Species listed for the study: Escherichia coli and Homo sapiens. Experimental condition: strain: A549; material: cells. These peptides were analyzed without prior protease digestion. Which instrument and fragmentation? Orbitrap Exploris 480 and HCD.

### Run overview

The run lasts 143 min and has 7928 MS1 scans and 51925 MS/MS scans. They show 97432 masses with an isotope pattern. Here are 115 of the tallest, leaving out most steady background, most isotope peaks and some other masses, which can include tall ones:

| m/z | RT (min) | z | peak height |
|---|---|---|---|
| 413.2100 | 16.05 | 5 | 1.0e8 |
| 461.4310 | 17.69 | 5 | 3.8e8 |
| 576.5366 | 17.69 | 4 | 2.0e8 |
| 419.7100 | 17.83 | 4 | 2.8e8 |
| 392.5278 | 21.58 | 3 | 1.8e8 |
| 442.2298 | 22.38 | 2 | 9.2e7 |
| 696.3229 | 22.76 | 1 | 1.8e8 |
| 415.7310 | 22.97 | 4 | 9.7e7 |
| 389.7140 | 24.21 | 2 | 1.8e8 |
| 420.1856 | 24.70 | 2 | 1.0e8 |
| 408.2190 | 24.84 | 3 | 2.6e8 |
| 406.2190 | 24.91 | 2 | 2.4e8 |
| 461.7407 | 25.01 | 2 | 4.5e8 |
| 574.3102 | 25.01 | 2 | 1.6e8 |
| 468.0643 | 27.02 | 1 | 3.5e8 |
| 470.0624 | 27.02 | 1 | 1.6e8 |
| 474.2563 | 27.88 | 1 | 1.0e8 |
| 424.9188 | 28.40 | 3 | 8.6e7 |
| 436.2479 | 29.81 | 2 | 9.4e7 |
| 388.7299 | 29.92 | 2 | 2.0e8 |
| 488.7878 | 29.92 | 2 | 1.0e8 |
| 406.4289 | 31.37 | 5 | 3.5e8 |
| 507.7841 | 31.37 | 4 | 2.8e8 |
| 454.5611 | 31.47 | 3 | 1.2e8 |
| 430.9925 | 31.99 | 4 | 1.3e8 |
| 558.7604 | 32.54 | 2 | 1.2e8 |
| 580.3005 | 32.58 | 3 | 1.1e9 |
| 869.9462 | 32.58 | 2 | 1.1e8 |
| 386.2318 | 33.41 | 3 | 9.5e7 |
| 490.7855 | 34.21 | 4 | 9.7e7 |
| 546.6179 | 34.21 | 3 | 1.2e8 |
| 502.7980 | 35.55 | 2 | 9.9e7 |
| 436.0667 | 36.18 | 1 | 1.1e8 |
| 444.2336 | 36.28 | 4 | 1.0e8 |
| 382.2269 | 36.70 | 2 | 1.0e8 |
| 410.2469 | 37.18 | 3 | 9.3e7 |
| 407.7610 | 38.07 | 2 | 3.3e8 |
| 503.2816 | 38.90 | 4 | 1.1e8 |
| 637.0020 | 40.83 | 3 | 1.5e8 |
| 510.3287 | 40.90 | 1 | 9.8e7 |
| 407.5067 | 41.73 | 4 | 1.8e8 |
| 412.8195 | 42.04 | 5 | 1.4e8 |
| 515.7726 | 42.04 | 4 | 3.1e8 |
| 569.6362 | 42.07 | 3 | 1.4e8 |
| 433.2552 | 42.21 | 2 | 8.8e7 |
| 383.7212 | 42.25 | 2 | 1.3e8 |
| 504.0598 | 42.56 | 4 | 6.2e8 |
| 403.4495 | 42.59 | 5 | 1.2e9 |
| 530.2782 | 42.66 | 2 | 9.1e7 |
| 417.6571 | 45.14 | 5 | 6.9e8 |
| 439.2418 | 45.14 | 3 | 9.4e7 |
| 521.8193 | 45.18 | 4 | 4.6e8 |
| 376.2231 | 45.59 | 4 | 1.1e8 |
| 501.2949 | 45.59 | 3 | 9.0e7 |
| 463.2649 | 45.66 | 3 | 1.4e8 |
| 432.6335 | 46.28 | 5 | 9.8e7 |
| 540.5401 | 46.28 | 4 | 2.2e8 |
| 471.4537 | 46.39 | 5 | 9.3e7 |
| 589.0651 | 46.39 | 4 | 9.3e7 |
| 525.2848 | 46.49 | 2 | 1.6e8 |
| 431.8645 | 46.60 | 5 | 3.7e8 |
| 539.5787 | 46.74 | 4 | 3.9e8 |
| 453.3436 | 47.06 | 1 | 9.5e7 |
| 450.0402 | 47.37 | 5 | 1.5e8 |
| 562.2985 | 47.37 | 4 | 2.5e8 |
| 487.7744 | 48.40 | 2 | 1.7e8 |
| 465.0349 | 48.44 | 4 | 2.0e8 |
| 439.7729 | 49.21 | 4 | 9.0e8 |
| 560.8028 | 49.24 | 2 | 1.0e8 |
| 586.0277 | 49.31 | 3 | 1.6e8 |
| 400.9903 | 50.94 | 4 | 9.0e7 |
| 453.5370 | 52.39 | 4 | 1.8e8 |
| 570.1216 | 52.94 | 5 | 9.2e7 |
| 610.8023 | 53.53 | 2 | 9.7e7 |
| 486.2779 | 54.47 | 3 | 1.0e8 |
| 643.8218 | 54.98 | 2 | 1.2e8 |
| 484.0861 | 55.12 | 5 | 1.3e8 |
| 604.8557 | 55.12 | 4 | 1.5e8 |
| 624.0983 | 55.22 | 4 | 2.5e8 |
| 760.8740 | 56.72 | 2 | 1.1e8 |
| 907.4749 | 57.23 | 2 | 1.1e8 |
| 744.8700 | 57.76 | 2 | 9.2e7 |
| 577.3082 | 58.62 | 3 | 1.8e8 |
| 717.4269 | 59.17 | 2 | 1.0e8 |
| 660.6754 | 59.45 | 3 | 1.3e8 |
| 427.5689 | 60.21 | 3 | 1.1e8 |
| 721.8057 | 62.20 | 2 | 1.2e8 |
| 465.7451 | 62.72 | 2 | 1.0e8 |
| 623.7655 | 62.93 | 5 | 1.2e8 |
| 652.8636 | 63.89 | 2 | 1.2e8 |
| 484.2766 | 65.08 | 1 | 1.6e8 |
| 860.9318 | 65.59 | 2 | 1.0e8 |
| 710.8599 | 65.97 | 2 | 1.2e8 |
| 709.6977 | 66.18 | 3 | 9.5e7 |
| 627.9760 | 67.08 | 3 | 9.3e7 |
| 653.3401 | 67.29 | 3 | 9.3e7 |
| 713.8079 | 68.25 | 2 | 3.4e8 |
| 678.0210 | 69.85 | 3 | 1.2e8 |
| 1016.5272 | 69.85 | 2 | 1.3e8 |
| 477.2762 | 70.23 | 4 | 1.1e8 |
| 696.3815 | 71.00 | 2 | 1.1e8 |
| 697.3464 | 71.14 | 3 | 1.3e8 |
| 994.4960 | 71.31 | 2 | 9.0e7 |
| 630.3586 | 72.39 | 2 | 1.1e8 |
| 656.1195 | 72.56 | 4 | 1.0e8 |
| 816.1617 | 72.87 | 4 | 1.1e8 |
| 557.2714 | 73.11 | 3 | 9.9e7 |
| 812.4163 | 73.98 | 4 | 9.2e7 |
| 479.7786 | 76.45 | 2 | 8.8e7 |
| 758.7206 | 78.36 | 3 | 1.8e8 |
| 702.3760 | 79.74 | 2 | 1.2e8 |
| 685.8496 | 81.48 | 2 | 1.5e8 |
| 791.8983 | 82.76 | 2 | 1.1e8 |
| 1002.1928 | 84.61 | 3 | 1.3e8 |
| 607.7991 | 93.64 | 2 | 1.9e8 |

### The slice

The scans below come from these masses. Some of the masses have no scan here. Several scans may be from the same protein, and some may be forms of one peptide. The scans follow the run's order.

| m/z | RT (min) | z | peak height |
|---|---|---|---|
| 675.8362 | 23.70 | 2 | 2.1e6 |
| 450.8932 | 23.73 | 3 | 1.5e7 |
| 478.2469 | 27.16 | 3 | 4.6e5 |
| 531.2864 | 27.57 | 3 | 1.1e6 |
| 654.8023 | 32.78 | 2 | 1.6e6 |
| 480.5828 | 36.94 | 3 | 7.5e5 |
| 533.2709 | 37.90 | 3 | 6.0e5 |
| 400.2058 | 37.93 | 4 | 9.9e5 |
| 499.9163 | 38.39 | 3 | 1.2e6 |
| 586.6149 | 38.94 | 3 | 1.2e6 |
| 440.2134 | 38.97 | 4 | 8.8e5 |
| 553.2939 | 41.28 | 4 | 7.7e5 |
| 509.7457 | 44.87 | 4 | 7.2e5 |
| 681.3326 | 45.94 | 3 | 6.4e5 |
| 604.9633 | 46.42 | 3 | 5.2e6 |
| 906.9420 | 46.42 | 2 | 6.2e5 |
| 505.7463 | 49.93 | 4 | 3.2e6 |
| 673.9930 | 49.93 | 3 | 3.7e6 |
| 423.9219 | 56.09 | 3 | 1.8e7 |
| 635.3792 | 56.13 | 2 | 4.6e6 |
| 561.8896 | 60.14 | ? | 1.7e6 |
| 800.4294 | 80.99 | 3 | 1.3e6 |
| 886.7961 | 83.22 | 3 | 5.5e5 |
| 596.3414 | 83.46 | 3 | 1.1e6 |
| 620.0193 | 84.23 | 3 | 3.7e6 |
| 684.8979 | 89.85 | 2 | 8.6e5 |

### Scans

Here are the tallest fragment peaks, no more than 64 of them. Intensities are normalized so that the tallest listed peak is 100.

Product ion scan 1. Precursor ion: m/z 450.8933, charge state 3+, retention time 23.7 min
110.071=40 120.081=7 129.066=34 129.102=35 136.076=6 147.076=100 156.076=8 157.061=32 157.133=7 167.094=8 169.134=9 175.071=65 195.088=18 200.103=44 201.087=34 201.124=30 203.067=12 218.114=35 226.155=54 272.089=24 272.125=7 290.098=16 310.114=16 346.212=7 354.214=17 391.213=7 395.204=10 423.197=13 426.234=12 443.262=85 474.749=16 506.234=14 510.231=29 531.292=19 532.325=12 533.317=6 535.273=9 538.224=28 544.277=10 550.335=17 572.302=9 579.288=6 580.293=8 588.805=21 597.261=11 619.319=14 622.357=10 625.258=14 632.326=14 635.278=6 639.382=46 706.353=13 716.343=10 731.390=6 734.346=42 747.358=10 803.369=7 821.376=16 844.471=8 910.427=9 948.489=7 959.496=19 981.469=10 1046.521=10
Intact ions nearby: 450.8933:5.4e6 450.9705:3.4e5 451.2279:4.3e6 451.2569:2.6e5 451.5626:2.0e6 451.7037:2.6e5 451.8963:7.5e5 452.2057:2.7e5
Marked peaks:
218.114,y2
346.212,y3
443.262,y4
639.382,y6
948.489,y9
474.749,y9^2+
531.292,y10^2+
588.805,y11^2+
632.326,y12^2+
175.071,b2
290.098,b3
200.103,y2-H2O
201.087,y2-NH3
426.234,y4-NH3
622.357,y6-NH3
580.293,y11-NH3^2+
157.061,b2-H2O
272.089,b3-H2O
147.076,a2
167.094,int GH-CO
195.088,int GH
203.067,int SD
226.155,int PK
310.114,int DGH
354.214,int PKQ
423.197,int LDGH
550.335,int PVPKQ
110.071,imm(H)
Assignment: SSDLDGHPVPKQA - 99%
Source protein: Transketolase (TKT, P29401)

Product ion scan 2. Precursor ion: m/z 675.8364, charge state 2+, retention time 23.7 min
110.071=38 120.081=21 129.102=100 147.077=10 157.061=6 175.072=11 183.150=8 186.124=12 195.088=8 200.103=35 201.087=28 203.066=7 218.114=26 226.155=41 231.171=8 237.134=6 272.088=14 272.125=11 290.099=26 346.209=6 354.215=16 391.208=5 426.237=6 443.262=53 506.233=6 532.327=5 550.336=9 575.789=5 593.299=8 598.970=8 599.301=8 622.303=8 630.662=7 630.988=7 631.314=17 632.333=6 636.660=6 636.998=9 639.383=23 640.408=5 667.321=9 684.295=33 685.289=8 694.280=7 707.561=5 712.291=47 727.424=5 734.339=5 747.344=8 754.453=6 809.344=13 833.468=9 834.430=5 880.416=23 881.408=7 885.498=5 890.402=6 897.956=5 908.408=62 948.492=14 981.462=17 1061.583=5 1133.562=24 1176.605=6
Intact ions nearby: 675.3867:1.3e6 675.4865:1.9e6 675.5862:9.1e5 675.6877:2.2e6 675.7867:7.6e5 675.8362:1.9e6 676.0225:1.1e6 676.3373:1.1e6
The same neutral mass as scan 1, in a different charge state and at about the same time. Recurring here: that scan's b2, b3, y2, y3, y4, y6 and y9.
Marked peaks:
218.114,y2
346.209,y3
443.262,y4
639.383,y6
833.468,y8
948.492,y9
1061.583,y10
1176.605,y11
175.072,b2
290.099,b3
712.291,b7
809.344,b8
908.408,b9
1133.562,b11
631.314,b12^2+
200.103,y2-H2O
201.087,y2-NH3
426.237,y4-NH3
157.061,b2-H2O
272.088,b3-H2O
694.280,b7-H2O
890.402,b9-H2O
622.303,b12-H2O^2+
147.077,a2
684.295,a7
880.416,a9
667.321,precursor-NH3^2+
195.088,int GH
203.066,int SD
226.155,int PK
354.215,int PKQ
391.208,int GHPV
550.336,int PVPKQ
110.071,imm(H)
Assignment: SSDLDGHPVPKQA - 99%
Source protein: Transketolase (TKT, P29401)

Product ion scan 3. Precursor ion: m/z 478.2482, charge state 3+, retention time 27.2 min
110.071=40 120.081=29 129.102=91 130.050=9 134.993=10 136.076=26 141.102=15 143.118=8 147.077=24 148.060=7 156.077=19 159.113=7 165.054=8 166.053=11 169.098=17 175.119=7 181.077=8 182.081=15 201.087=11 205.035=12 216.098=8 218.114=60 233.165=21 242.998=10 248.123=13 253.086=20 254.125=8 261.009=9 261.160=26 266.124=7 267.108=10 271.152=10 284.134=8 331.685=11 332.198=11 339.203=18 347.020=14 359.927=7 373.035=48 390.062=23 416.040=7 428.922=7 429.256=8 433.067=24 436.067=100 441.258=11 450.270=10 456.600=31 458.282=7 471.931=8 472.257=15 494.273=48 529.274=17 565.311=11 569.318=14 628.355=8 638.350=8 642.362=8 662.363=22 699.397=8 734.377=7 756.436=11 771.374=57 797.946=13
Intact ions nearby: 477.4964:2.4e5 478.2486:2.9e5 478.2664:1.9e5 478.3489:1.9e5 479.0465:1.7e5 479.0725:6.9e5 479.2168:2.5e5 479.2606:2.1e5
Marked peaks:
156.077,y1
284.134,y2
494.273,y4
565.311,y5
662.363,y6
331.685,y6^2+
271.152,b2
441.258,b4
569.318,b5
771.374,b7
266.124,y2-H2O
267.108,y2-NH3
254.125,b2-NH3
339.203,int PLQ
110.071,imm(H)
Assignment: NRLGQSDPAPLQH - 99%
Source protein: Transketolase (TKT, P29401)

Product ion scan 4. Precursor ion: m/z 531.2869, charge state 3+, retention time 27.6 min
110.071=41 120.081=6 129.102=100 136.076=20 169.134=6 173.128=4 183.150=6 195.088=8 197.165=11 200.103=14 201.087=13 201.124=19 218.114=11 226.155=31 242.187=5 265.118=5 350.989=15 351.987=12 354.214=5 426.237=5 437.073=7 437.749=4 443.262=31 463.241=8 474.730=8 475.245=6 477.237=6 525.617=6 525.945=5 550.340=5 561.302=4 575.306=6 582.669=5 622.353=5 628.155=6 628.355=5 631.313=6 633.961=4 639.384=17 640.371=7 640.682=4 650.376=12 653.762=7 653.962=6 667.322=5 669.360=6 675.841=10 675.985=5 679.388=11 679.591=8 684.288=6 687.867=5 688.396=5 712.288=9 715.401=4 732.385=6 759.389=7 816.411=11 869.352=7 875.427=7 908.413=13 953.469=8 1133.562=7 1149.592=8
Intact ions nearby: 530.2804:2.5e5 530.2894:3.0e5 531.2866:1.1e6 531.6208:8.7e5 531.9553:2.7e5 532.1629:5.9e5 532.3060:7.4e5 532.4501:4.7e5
Against scan 2, the neutral mass is about 241.18 Da heavier. The peaks in common include scan 2's y2, y4 and y6. Moved by the same mass: that scan's b7 to 953.469 (b9 here), b9 to 1149.592 (b11 here).
Marked peaks:
218.114,y2
443.262,y4
639.384,y6
675.841,y13^2+
732.385,y14^2+
242.187,b2
759.389,b7
816.411,b8
953.469,b9
477.237,b9^2+
1149.592,b11
575.306,b11^2+
687.867,b13^2+
200.103,y2-H2O
201.087,y2-NH3
426.237,y4-NH3
622.353,y6-NH3
667.322,y13-NH3^2+
525.617,precursor-NH3^3+
354.214,int PKQ
550.340,int PVPKQ
110.071,imm(H)
Assignment: KISSDLDGHPVPKQA - 99%
Source protein: Transketolase (TKT, P29401)

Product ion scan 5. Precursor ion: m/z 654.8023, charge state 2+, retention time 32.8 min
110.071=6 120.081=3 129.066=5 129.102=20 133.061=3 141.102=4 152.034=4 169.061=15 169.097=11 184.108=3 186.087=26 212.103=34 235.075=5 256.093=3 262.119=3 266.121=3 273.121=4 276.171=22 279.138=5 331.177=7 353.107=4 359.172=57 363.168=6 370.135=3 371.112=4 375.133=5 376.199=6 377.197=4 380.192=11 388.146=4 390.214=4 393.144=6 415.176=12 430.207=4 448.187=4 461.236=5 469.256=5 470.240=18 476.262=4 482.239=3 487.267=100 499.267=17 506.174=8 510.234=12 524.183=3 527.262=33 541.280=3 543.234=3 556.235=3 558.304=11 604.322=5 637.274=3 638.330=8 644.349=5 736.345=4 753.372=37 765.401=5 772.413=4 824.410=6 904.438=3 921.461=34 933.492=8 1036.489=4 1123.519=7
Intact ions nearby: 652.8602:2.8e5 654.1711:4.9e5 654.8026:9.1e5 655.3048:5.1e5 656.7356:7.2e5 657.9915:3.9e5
Marked peaks:
415.176,y3
543.234,y4
753.372,y6
824.410,y7
921.461,y8
461.236,y8^2+
1036.489,y9
1123.519,y10
186.087,b2
273.121,b3
388.146,b4
556.235,b6
736.345,y6-NH3
904.438,y8-NH3
510.234,y9-NH3^2+
169.061,b2-NH3
256.093,b3-NH3
370.135,b4-H2O
476.262,int PLQH
604.322,int PLQHQ
644.349,int PAPLQH
110.071,imm(H)
Assignment: GQSDPAPLQHQM - 99%
Source protein: Transketolase (TKT, P29401)

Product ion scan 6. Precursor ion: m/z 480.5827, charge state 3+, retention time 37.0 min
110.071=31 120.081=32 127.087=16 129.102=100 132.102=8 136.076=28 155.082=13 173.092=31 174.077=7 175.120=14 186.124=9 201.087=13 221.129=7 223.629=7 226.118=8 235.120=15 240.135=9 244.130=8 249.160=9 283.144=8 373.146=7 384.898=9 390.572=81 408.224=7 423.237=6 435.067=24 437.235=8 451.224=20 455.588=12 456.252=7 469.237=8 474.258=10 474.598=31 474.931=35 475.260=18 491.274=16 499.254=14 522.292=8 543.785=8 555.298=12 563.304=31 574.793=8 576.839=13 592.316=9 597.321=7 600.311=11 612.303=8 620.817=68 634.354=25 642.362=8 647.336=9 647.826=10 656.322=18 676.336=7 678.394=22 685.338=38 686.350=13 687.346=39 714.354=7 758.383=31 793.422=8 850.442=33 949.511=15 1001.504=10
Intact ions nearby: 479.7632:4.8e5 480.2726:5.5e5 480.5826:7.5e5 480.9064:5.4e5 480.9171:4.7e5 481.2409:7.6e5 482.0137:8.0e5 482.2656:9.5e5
Marked peaks:
600.311,y4
687.346,y5
758.383,y6
1001.504,y8
574.793,y9^2+
656.322,y10^2+
120.081,imm(F)
136.076,imm(Y)
Assignment: KYFDKASYRVY - 99%
Source protein: Transketolase (TKT, P29401)

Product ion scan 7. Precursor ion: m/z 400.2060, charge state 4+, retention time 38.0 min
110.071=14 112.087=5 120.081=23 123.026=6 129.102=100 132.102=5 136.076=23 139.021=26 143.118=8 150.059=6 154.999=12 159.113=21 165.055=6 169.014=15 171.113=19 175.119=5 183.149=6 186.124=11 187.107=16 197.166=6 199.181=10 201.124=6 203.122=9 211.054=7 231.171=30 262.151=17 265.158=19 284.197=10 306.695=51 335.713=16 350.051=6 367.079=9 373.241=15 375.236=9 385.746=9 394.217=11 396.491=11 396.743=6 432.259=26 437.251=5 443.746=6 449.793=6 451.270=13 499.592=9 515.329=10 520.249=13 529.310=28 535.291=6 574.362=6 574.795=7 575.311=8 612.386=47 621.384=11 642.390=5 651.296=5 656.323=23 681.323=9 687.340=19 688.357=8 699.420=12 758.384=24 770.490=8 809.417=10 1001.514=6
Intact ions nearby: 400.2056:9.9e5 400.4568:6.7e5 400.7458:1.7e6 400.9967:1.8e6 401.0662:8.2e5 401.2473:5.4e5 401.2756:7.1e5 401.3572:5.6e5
Compared with scan 6, this peptide measures about 158.07 Da heavier. Shared peaks include that scan's y5, y6, y8, y9^2+ and y10^2+.
Marked peaks:
437.251,y3
687.340,y5
758.384,y6
443.746,y7^2+
1001.514,y8
574.795,y9^2+
656.323,y10^2+
499.592,y12^3+
112.087,imm(R-NH3)
120.081,imm(F)
136.076,imm(Y)
Assignment: TGKYFDKASYRVY - 99%
Source protein: Transketolase (TKT, P29401)
Apparently also in the isolation window: KMVTEIKKIPGISR/4 at m/z 400.75, with y1 175.119, y2 262.151, y3 375.236, y4 432.259, y5 529.310, y7 770.490

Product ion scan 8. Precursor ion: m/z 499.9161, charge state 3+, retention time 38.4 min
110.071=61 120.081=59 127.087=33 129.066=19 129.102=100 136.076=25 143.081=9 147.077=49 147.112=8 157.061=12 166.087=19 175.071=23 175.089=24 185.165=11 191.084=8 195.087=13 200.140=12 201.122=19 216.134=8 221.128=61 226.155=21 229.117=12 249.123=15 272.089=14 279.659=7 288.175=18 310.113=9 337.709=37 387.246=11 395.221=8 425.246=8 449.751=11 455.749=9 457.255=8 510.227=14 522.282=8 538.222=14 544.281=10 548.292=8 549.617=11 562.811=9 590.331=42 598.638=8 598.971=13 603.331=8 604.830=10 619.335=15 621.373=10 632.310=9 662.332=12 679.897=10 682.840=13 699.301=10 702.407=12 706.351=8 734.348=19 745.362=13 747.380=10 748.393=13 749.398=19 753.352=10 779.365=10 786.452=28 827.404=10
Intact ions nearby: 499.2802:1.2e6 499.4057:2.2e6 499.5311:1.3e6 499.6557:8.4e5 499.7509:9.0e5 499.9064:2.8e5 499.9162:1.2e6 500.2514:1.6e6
Compared with scan 2, this peptide measures about 147.07 Da heavier. Recurring here: scan 2's b2. Moved by the same mass: scan 2's y4 to 590.331 (y5 here), y6 to 786.452 (y7 here).
Marked peaks:
166.087,y1
590.331,y5
786.452,y7
548.292,y10^2+
604.830,y11^2+
662.332,y12^2+
175.071,b2
157.061,b2-H2O
272.089,b3-H2O
147.077,a2
310.113,int DGH
621.373,int PVPKQA
110.071,imm(H)
120.081,imm(F)
Assignment: SSDLDGHPVPKQAF - 90%
Source protein: Transketolase (TKT, P29401)

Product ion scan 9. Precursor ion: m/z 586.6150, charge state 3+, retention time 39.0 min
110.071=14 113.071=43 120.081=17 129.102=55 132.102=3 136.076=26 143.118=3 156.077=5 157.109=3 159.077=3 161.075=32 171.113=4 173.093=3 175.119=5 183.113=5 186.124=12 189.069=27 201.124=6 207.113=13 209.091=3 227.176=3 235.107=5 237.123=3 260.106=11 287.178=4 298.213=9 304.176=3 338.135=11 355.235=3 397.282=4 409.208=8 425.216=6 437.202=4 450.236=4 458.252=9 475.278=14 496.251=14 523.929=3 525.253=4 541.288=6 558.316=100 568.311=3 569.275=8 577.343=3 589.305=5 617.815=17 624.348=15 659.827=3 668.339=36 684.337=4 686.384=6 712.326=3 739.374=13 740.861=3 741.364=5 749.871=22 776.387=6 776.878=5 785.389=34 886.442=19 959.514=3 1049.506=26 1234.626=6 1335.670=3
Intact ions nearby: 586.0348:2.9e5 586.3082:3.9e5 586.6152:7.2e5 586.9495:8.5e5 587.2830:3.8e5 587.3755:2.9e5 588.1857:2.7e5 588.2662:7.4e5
Marked peaks:
175.119,y1
425.216,y3
496.251,y4
624.348,y5
739.374,y6
886.442,y7
1049.506,y8
525.253,y8^2+
589.305,y9^2+
1234.626,y10
617.815,y10^2+
1335.670,y11
668.339,y11^2+
749.871,y12^2+
785.389,y13^2+
523.929,y13^3+
189.069,b2
260.106,b3
157.109,y1-H2O
659.827,y11-NH3^2+
740.861,y12-H2O^2+
741.364,y12-NH3^2+
776.387,y13-H2O^2+
776.878,y13-NH3^2+
161.075,a2
159.077,int TG
186.124,int GK
207.113,int AY-CO
235.107,int AY
450.236,int YTGK
120.081,imm(F)
136.076,imm(Y)
Assignment: GMAYTGKYFDKASYR - 99%
Source protein: Transketolase (TKT, P29401)

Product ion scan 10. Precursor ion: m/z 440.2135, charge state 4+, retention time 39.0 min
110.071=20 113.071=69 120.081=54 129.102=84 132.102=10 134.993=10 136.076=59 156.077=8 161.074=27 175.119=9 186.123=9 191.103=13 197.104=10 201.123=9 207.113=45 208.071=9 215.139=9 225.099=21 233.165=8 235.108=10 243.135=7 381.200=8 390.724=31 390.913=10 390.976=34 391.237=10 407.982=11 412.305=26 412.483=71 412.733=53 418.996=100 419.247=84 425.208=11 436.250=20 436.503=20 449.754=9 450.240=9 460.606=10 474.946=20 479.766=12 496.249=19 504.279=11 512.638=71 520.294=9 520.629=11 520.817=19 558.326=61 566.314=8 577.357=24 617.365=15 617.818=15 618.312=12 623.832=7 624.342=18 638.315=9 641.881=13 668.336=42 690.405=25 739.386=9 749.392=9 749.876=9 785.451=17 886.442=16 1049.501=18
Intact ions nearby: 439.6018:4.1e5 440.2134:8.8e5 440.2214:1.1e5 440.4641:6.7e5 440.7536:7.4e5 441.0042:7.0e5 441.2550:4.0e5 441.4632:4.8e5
The same neutral mass as scan 9, at another charge and at about the same time. The peaks in common include scan 9's y4, y5, y6, y7, y8, y10^2+, y11^2+ and y12^2+.
Marked peaks:
175.119,y1
425.208,y3
496.249,y4
624.342,y5
739.386,y6
886.442,y7
1049.501,y8
617.818,y10^2+
668.336,y11^2+
749.876,y12^2+
161.074,a2
120.081,imm(F)
136.076,imm(Y)
Assignment: GMAYTGKYFDKASYR - 99%
Source protein: Transketolase (TKT, P29401)
Apparently also in the isolation window: SHRPELVRPALERSL/4 at m/z 440.75, with y1 132.102, b2 225.099, b3 381.200, y4 504.279, y5 617.365, y7 785.451

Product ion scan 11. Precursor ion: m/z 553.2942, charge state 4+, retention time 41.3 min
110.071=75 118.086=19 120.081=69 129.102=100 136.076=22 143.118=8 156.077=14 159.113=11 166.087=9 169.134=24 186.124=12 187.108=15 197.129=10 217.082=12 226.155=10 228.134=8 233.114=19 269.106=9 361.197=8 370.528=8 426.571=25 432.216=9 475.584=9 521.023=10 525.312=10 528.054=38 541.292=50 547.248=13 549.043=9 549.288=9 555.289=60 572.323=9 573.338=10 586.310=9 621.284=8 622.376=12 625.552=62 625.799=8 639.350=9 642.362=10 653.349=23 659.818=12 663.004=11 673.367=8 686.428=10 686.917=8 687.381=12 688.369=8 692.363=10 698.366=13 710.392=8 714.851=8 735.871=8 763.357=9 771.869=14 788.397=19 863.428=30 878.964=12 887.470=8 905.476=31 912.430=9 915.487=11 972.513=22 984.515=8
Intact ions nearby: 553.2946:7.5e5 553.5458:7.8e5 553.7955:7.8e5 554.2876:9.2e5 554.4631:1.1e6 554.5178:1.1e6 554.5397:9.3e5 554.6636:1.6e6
Marked peaks:
118.086,y1
233.114,y2
905.476,y8
863.428,y16^2+
687.381,b6
915.487,b8
972.513,b9
555.289,b10^2+
370.528,b10^3+
653.349,b12^2+
698.366,b19^3+
887.470,y8-H2O
549.043,precursor-NH3^4+
572.323,int PKQAF
673.367,int PKQAFT
110.071,imm(H)
120.081,imm(F)
Assignment: RKISSDLDGHPVPKQAFTDV - 90%
Source protein: Transketolase (TKT, P29401)

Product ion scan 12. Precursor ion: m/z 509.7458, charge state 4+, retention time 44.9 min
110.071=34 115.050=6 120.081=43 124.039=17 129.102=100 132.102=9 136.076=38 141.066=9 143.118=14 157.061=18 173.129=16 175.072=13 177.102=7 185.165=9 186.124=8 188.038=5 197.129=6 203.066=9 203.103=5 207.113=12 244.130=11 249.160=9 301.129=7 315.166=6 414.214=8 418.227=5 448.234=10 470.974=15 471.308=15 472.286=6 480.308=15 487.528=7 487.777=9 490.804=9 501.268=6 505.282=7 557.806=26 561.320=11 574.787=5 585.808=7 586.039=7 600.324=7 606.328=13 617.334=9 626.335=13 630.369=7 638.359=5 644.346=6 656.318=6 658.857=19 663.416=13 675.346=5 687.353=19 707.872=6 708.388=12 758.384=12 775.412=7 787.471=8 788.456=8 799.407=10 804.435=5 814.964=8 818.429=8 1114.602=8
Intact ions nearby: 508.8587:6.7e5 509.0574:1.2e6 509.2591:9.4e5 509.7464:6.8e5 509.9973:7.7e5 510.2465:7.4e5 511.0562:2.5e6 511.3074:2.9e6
Compared with scan 7, the neutral mass is about 438.16 Da heavier. The peaks in common include scan 7's y5, y6, y9^2+ and y10^2+.
Marked peaks:
600.324,y4
687.353,y5
758.384,y6
574.787,y9^2+
656.318,y10^2+
799.407,y13^2+
141.066,b2-CH4SO
120.081,imm(F)
136.076,imm(Y)
Assignment: GM[Oxidation]AYTGKYFDKASYRVY - 90%
Source protein: Transketolase (TKT, P29401)

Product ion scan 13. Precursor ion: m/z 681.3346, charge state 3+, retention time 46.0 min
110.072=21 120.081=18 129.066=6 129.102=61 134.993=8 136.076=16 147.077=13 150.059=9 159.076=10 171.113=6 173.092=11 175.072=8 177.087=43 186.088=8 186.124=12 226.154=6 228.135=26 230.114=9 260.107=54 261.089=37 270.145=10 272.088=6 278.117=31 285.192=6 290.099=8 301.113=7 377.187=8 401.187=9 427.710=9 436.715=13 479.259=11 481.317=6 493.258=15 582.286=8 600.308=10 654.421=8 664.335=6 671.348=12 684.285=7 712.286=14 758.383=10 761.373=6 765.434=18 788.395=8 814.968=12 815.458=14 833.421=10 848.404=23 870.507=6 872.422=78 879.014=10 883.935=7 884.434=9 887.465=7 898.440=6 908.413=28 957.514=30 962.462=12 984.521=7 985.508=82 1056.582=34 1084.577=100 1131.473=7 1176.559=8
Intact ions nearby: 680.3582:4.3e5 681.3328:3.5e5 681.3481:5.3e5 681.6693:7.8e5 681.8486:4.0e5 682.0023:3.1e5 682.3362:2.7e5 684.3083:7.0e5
Relative to scan 2, the neutral mass is about 691.32 Da heavier. The peaks in common include scan 2's b2, b3, b7 and b9.
Marked peaks:
177.087,y2
175.072,b2
290.099,b3
712.286,b7
908.413,b9
848.404,b16^2+
159.076,y2-H2O
230.114,y3-H2O
272.088,b3-H2O
147.077,a2
110.072,imm(H)
120.081,imm(F)
Assignment: SSDLDGHPVPKQAFTDVATG - 90%
Source protein: Transketolase (TKT, P29401)

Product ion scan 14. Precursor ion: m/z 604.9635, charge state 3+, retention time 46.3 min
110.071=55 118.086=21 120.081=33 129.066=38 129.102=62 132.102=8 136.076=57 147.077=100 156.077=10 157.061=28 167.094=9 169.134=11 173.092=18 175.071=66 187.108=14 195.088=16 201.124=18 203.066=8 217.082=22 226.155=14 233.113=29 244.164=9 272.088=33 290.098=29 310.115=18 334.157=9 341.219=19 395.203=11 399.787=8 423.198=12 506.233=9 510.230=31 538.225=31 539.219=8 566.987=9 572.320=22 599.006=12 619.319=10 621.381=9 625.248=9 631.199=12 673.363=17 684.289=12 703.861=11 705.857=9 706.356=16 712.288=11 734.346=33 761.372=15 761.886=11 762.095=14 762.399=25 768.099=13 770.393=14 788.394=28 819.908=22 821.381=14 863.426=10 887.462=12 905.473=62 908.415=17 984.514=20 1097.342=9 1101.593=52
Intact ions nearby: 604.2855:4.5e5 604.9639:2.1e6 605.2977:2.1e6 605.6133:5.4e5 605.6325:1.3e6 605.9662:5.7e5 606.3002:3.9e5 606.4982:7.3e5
Compared with scan 13, the neutral mass is about 229.11 Da lighter. The peaks in common include scan 13's b2, b3, b7 and b9.
Marked peaks:
118.086,y1
233.113,y2
334.157,y3
905.473,y8
1101.593,y10
705.857,y13^2+
762.399,y14^2+
819.908,y15^2+
863.426,y16^2+
175.071,b2
290.098,b3
712.288,b7
908.415,b9
887.462,y8-H2O
157.061,b2-H2O
272.088,b3-H2O
147.077,a2
167.094,int GH-CO
195.088,int GH
203.066,int SD
217.082,int TD
226.155,int PK
310.115,int DGH
423.198,int LDGH
572.320,int PKQAF
673.363,int PKQAFT
110.071,imm(H)
120.081,imm(F)
Assignment: SSDLDGHPVPKQAFTDV - 99%
Source protein: Transketolase (TKT, P29401)

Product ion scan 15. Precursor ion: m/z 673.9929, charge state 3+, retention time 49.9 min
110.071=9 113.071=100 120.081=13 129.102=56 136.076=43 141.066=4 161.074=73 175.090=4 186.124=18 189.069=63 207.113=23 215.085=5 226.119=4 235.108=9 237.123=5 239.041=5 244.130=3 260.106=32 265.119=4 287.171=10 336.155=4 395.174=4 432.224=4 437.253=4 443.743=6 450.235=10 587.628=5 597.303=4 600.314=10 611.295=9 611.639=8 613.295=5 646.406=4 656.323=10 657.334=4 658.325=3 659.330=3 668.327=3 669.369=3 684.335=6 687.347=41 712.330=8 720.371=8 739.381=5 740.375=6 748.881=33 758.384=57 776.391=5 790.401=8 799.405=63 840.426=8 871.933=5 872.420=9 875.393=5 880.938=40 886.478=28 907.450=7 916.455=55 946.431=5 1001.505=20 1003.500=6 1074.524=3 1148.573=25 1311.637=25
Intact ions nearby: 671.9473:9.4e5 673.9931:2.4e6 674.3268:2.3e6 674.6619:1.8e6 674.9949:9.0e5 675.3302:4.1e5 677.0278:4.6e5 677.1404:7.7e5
Relative to scan 12, this peptide measures about 16.00 Da lighter. Shared peaks include scan 12's y4, y5, y6, y10^2+ and y13^2+.
Marked peaks:
437.253,y3
600.314,y4
687.347,y5
758.384,y6
886.478,y7
443.743,y7^2+
1001.505,y8
1148.573,y9
1311.637,y10
656.323,y10^2+
720.371,y11^2+
748.881,y12^2+
799.405,y13^2+
880.938,y14^2+
587.628,y14^3+
916.455,y15^2+
189.069,b2
260.106,b3
740.375,y6-H2O
790.401,y13-H2O^2+
871.933,y14-H2O^2+
872.420,y14-NH3^2+
907.450,y15-H2O^2+
161.074,a2
186.124,int GK
207.113,int AY-CO
235.108,int AY
237.123,int YT-CO
244.130,int DK
265.119,int YT
287.171,int TGK
336.155,int AYT
450.235,int YTGK
120.081,imm(F)
136.076,imm(Y)
Assignment: GMAYTGKYFDKASYRVY - 99%
Source protein: Transketolase (TKT, P29401)

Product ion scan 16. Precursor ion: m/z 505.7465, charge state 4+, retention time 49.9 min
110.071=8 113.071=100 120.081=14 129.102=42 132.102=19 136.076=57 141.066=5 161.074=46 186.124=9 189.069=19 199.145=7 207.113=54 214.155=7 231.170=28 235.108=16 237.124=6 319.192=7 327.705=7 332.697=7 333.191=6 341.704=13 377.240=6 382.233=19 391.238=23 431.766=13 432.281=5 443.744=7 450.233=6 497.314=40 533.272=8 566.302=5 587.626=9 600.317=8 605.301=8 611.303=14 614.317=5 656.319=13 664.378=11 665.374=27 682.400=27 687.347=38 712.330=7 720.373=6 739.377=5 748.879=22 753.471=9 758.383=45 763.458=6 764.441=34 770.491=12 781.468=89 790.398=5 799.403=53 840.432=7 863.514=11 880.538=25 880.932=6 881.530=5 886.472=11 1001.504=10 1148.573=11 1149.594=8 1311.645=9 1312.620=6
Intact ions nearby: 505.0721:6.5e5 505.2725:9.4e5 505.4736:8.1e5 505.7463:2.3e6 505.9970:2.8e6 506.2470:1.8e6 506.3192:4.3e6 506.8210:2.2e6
The same neutral mass as scan 15, at another charge and at about the same time. The peaks in common include that scan's y9, y10, y10^2+, y11^2+, y12^2+, y13^2+, y14^2+ and y14^3+.
Marked peaks:
600.317,y4
687.347,y5
758.383,y6
886.472,y7
443.744,y7^2+
1001.504,y8
1148.573,y9
1311.645,y10
656.319,y10^2+
720.373,y11^2+
748.879,y12^2+
799.403,y13^2+
533.272,y13^3+
880.932,y14^2+
587.626,y14^3+
611.303,y15^3+
189.069,b2
790.398,y13-H2O^2+
161.074,a2
450.233,int YTGK
120.081,imm(F)
136.076,imm(Y)
Assignment: GMAYTGKYFDKASYRVY - 99%
Source protein: Transketolase (TKT, P29401)
Apparently also in the isolation window: QLQRGVVVL/2 at m/z 506.32, with y1 132.102, y2 231.170, b6 682.400, y7 770.491, b7 781.468, b8 880.538

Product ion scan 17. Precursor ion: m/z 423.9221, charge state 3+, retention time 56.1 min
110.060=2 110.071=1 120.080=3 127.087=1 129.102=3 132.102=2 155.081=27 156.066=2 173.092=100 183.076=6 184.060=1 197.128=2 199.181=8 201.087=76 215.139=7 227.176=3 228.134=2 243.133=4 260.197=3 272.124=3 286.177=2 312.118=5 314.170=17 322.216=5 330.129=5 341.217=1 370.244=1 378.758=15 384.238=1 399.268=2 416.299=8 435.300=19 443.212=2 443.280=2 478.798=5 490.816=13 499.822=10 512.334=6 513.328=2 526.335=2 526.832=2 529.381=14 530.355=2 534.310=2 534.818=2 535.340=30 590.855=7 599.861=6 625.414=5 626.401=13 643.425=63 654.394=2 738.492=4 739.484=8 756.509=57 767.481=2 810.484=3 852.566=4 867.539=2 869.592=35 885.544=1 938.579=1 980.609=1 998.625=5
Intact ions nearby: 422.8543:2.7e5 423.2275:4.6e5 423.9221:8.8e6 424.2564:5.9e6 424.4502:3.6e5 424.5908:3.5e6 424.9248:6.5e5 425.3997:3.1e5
Marked peaks:
132.102,y1
260.197,y2
416.299,y3
529.381,y4
643.425,y5
322.216,y5^2+
756.509,y6
378.758,y6^2+
869.592,y7
435.300,y7^2+
499.822,y8^2+
535.340,y9^2+
599.861,y10^2+
201.087,b2
272.124,b3
399.268,y3-NH3
626.401,y5-NH3
739.484,y6-NH3
370.244,y6-NH3^2+
852.566,y7-NH3
490.816,y8-H2O^2+
526.335,y9-H2O^2+
526.832,y9-NH3^2+
590.855,y10-H2O^2+
183.076,b2-H2O
173.092,a2
199.181,int LL-CO
215.139,int EL-CO
227.176,int LL
228.134,int LN
243.133,int EL
312.118,int EAE-H2O
314.170,int AEL
330.129,int EAE
341.217,int LLN
384.238,int NLR
443.212,int EAEL
512.334,int NLRK
Assignment: AEAELLNLRKI - 99%
Source protein: Transketolase (TKT, P29401)

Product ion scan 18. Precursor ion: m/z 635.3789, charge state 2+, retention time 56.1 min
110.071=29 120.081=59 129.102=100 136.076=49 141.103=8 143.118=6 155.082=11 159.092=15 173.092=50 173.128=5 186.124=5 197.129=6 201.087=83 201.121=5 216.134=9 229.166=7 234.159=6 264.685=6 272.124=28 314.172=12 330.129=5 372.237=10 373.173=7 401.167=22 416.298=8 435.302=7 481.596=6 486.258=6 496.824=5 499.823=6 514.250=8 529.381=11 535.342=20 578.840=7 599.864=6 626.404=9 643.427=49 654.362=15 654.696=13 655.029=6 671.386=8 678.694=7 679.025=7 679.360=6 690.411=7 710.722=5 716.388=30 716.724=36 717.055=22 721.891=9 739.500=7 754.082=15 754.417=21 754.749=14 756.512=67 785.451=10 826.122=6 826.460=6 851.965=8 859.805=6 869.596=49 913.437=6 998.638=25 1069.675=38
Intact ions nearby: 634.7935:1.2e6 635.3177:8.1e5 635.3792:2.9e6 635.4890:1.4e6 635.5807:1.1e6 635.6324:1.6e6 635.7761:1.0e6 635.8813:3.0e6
Same neutral mass as scan 17, in a different charge state and at about the same time. Shared peaks include that scan's y4, y5, y6, y7, y7^2+, y8^2+, y9^2+ and y10^2+.
Marked peaks:
416.298,y3
529.381,y4
643.427,y5
756.512,y6
869.596,y7
435.302,y7^2+
998.638,y8
499.823,y8^2+
1069.675,y9
535.342,y9^2+
599.864,y10^2+
201.087,b2
272.124,b3
401.167,b4
514.250,b5
626.404,y5-NH3
173.092,a2
373.173,a4
486.258,a5
314.172,int AEL
330.129,int EAE
Assignment: AEAELLNLRKI - 99%
Source protein: Transketolase (TKT, P29401)

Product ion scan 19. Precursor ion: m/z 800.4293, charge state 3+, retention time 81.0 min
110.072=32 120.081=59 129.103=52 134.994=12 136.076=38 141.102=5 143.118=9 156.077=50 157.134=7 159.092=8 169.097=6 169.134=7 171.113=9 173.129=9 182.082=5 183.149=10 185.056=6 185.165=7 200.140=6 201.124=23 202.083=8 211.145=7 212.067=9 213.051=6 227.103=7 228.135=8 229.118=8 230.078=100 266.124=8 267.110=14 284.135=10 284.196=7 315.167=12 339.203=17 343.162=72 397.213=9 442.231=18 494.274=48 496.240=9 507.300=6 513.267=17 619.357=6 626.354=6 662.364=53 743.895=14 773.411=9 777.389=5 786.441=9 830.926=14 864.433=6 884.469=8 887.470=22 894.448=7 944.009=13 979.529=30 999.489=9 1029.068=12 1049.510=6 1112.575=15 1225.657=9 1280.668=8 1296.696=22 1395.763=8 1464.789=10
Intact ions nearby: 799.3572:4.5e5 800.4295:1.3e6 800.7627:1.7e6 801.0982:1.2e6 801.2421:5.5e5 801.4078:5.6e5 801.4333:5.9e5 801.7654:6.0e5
Against scan 3, the neutral mass is about 966.54 Da heavier. Shared peaks include scan 3's y1, y2, y4 and y6.
Marked peaks:
156.077,y1
284.135,y2
494.274,y4
662.364,y6
777.389,y7
864.433,y8
1049.510,y10
773.411,y14^2+
830.926,y15^2+
887.470,y16^2+
944.009,y17^2+
979.529,y18^2+
1029.068,y19^2+
230.078,b2
343.162,b3
442.231,b4
513.267,b5
626.354,b6
619.357,b11^2+
266.124,y2-H2O
267.110,y2-NH3
212.067,b2-H2O
213.051,b2-NH3
496.240,b5-NH3
202.083,a2
315.167,a3
141.102,int PA-CO
143.118,int VA-CO
169.097,int PA
171.113,int VA
183.149,int PL-CO
200.140,int NL-CO
201.124,int LD-CO
211.145,int PL
228.135,int NL
229.118,int LD
284.196,int LVA
339.203,int PLQ
110.072,imm(H)
Assignment: DNLVAILDINRLGQSDPAPLQH - 99%
Source protein: Transketolase (TKT, P29401)

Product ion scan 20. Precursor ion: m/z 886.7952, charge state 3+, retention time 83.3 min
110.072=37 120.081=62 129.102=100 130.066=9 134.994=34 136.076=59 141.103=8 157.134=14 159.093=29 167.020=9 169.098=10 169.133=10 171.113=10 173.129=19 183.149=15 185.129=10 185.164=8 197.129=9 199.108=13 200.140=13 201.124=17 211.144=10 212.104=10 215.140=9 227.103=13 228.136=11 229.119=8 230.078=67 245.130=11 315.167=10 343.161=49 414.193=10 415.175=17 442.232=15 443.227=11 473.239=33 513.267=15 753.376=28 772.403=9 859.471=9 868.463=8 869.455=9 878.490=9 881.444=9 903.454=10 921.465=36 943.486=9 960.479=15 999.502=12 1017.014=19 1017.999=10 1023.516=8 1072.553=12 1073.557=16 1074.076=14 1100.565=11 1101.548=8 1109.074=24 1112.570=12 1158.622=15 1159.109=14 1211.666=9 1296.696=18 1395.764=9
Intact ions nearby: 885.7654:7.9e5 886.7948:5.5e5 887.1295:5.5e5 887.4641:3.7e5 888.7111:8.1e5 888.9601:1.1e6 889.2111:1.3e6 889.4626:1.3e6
Against scan 19, the neutral mass is about 259.10 Da heavier. Shared peaks include scan 19's b2, b3, b4 and b5. Shifted by that mass, divided by the ion's charge: that scan's y1 to 415.175 (y3 here), y4 to 753.376 (y6 here), y6 to 921.465 (y8 here), y15^2+ to 960.479 (y17^2+ here), y16^2+ to 1017.014 (y18^2+ here).
Marked peaks:
415.175,y3
753.376,y6
921.465,y8
960.479,y17^2+
1017.014,y18^2+
1073.557,y19^2+
1109.074,y20^2+
1158.622,y21^2+
230.078,b2
343.161,b3
442.232,b4
513.267,b5
869.455,b16^2+
1100.565,y20-NH3^2+
315.167,a3
110.072,imm(H)
Assignment: DNLVAILDINRLGQSDPAPLQHQM - 90%
Source protein: Transketolase (TKT, P29401)

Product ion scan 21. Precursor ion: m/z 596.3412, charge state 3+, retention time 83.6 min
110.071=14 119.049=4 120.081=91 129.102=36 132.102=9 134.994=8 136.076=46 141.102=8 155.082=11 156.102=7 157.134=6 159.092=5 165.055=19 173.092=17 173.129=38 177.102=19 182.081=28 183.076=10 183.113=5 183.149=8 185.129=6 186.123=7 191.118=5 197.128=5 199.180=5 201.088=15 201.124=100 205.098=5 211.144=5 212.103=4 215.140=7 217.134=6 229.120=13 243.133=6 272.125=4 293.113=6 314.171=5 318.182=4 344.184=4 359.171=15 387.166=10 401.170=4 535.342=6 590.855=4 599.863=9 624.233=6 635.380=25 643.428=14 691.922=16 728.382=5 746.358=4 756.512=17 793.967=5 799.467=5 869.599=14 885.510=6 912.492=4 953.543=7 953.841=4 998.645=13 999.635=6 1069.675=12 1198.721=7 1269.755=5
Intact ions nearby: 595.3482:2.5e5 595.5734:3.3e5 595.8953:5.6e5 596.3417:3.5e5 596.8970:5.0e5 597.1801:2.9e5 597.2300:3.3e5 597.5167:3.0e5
Compared with scan 17, this peptide measures about 517.26 Da heavier. The peaks in common include that scan's y1, y5, y6, y7, y9^2+ and y10^2+.
Marked peaks:
132.102,y1
643.428,y5
756.512,y6
869.599,y7
998.645,y8
1069.675,y9
535.342,y9^2+
1198.721,y10
599.863,y10^2+
1269.755,y11
635.380,y11^2+
691.922,y12^2+
793.967,y14^2+
201.088,b2
590.855,y10-H2O^2+
183.076,b2-H2O
387.166,b4-H2O
173.092,a2
272.125,int AEA
314.171,int LAE
318.182,int GFL
401.170,int AEAE
120.081,imm(F)
Assignment: EAGFLAEAELLNLRKI - 99%
Source protein: Transketolase (TKT, P29401)

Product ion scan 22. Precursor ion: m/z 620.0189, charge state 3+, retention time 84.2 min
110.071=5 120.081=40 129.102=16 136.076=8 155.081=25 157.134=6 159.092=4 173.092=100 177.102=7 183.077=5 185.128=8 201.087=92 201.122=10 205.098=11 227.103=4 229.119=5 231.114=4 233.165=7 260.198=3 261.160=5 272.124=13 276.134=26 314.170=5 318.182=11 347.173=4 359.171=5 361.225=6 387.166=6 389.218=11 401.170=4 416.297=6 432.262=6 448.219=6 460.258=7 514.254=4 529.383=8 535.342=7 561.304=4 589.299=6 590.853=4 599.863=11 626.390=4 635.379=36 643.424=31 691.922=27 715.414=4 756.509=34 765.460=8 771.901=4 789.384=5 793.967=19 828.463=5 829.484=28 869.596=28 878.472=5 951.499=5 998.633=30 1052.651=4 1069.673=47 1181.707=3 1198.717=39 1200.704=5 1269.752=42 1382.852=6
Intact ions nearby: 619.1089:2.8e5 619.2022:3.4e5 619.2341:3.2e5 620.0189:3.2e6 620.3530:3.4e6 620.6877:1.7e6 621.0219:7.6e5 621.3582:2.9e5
Relative to scan 21, the neutral mass is about 71.03 Da heavier. Shared peaks include scan 21's y9, y9^2+, y10, y10^2+, y11, y11^2+, y12^2+ and y14^2+. Shifted by that mass: that scan's b2 to 272.124 (b3 here).
Marked peaks:
260.198,y2
416.297,y3
529.383,y4
643.424,y5
756.509,y6
869.596,y7
998.633,y8
1069.673,y9
535.342,y9^2+
1198.717,y10
599.863,y10^2+
1269.752,y11
635.379,y11^2+
1382.852,y12
691.922,y12^2+
765.460,y13^2+
793.967,y14^2+
829.484,y15^2+
201.087,b2
272.124,b3
589.299,b6
789.384,b8
1052.651,y9-NH3
590.853,y10-H2O^2+
183.077,b2-H2O
173.092,a2
561.304,a6
157.134,int LA-CO
177.102,int GF-CO
185.128,int LA
205.098,int GF
233.165,int FL-CO
261.160,int FL
276.134,int AGF
314.170,int LAE
318.182,int GFL
389.218,int AGFL
120.081,imm(F)
Assignment: AEAGFLAEAELLNLRKI - 99%
Source protein: Transketolase (TKT, P29401)

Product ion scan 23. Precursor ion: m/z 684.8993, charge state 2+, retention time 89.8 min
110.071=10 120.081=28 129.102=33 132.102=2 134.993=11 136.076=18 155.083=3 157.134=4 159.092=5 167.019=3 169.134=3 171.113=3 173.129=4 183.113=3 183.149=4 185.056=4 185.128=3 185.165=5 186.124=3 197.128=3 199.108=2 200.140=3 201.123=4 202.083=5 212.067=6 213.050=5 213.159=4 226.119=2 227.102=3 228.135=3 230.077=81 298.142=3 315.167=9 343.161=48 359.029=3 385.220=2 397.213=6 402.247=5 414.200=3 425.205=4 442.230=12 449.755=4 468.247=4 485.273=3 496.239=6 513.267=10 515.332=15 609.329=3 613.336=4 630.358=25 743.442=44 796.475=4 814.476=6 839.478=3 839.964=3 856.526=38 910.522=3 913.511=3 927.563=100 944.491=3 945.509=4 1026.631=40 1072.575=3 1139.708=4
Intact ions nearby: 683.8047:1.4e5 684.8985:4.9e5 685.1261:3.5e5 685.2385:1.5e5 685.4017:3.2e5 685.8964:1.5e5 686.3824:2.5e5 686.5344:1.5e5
Against scan 19, this peptide measures about 1030.48 Da lighter. Shared peaks include that scan's b2, b3, b4 and b5.
Marked peaks:
132.102,y1
402.247,y3
515.332,y4
630.358,y5
743.442,y6
856.526,y7
927.563,y8
1026.631,y9
1139.708,y10
230.077,b2
343.161,b3
442.230,b4
513.267,b5
385.220,y3-NH3
613.336,y5-NH3
212.067,b2-H2O
213.050,b2-NH3
425.205,b4-NH3
496.239,b5-NH3
609.329,b6-NH3
202.083,a2
315.167,a3
485.273,a5
157.134,int AI-CO
171.113,int VA
185.128,int AI
185.165,int LV-CO
200.140,int NL-CO
213.159,int LV
228.135,int NL
Assignment: DNLVAILDINRL - 99%
Source protein: Transketolase (TKT, P29401)

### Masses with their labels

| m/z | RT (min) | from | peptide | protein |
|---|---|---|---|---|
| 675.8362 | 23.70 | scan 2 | SSDLDGHPVPKQA | TKT |
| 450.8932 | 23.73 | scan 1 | SSDLDGHPVPKQA | TKT |
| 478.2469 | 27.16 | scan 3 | NRLGQSDPAPLQH | TKT |
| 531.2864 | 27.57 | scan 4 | KISSDLDGHPVPKQA | TKT |
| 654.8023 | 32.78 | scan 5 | GQSDPAPLQHQM | TKT |
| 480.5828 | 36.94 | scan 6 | KYFDKASYRVY | TKT |
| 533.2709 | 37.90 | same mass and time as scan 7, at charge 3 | TGKYFDKASYRVY | TKT |
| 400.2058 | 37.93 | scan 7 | TGKYFDKASYRVY | TKT |
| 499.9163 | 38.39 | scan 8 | SSDLDGHPVPKQAF | TKT |
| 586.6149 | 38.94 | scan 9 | GMAYTGKYFDKASYR | TKT |
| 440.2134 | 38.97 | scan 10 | GMAYTGKYFDKASYR | TKT |
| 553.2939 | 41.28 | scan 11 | RKISSDLDGHPVPKQAFTDV | TKT |
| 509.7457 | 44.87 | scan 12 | GM[Oxidation]AYTGKYFDKASYRVY | TKT |
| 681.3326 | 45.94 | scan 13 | SSDLDGHPVPKQAFTDVATG | TKT |
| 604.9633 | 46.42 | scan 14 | SSDLDGHPVPKQAFTDV | TKT |
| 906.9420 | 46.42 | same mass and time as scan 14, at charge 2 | SSDLDGHPVPKQAFTDV | TKT |
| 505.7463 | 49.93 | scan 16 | GMAYTGKYFDKASYRVY | TKT |
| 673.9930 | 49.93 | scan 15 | GMAYTGKYFDKASYRVY | TKT |
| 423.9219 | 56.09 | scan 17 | AEAELLNLRKI | TKT |
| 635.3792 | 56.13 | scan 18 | AEAELLNLRKI | TKT |
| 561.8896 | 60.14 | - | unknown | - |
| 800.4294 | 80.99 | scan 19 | DNLVAILDINRLGQSDPAPLQH | TKT |
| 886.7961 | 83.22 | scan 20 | DNLVAILDINRLGQSDPAPLQHQM | TKT |
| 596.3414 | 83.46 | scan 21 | EAGFLAEAELLNLRKI | TKT |
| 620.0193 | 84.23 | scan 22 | AEAGFLAEAELLNLRKI | TKT |
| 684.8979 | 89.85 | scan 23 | DNLVAILDINRL | TKT |

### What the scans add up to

- Scans 1, 2, 3, 4, 5, 6, 7, 8, 9, 10, 11, 12, 13, 14, 15, 16, 17, 18, 19, 20, 21, 22 and 23: 18 peptides of Transketolase (TKT, P29401). These scans cover residues 87-123, 134-150 and 176-199 of its 623 residues.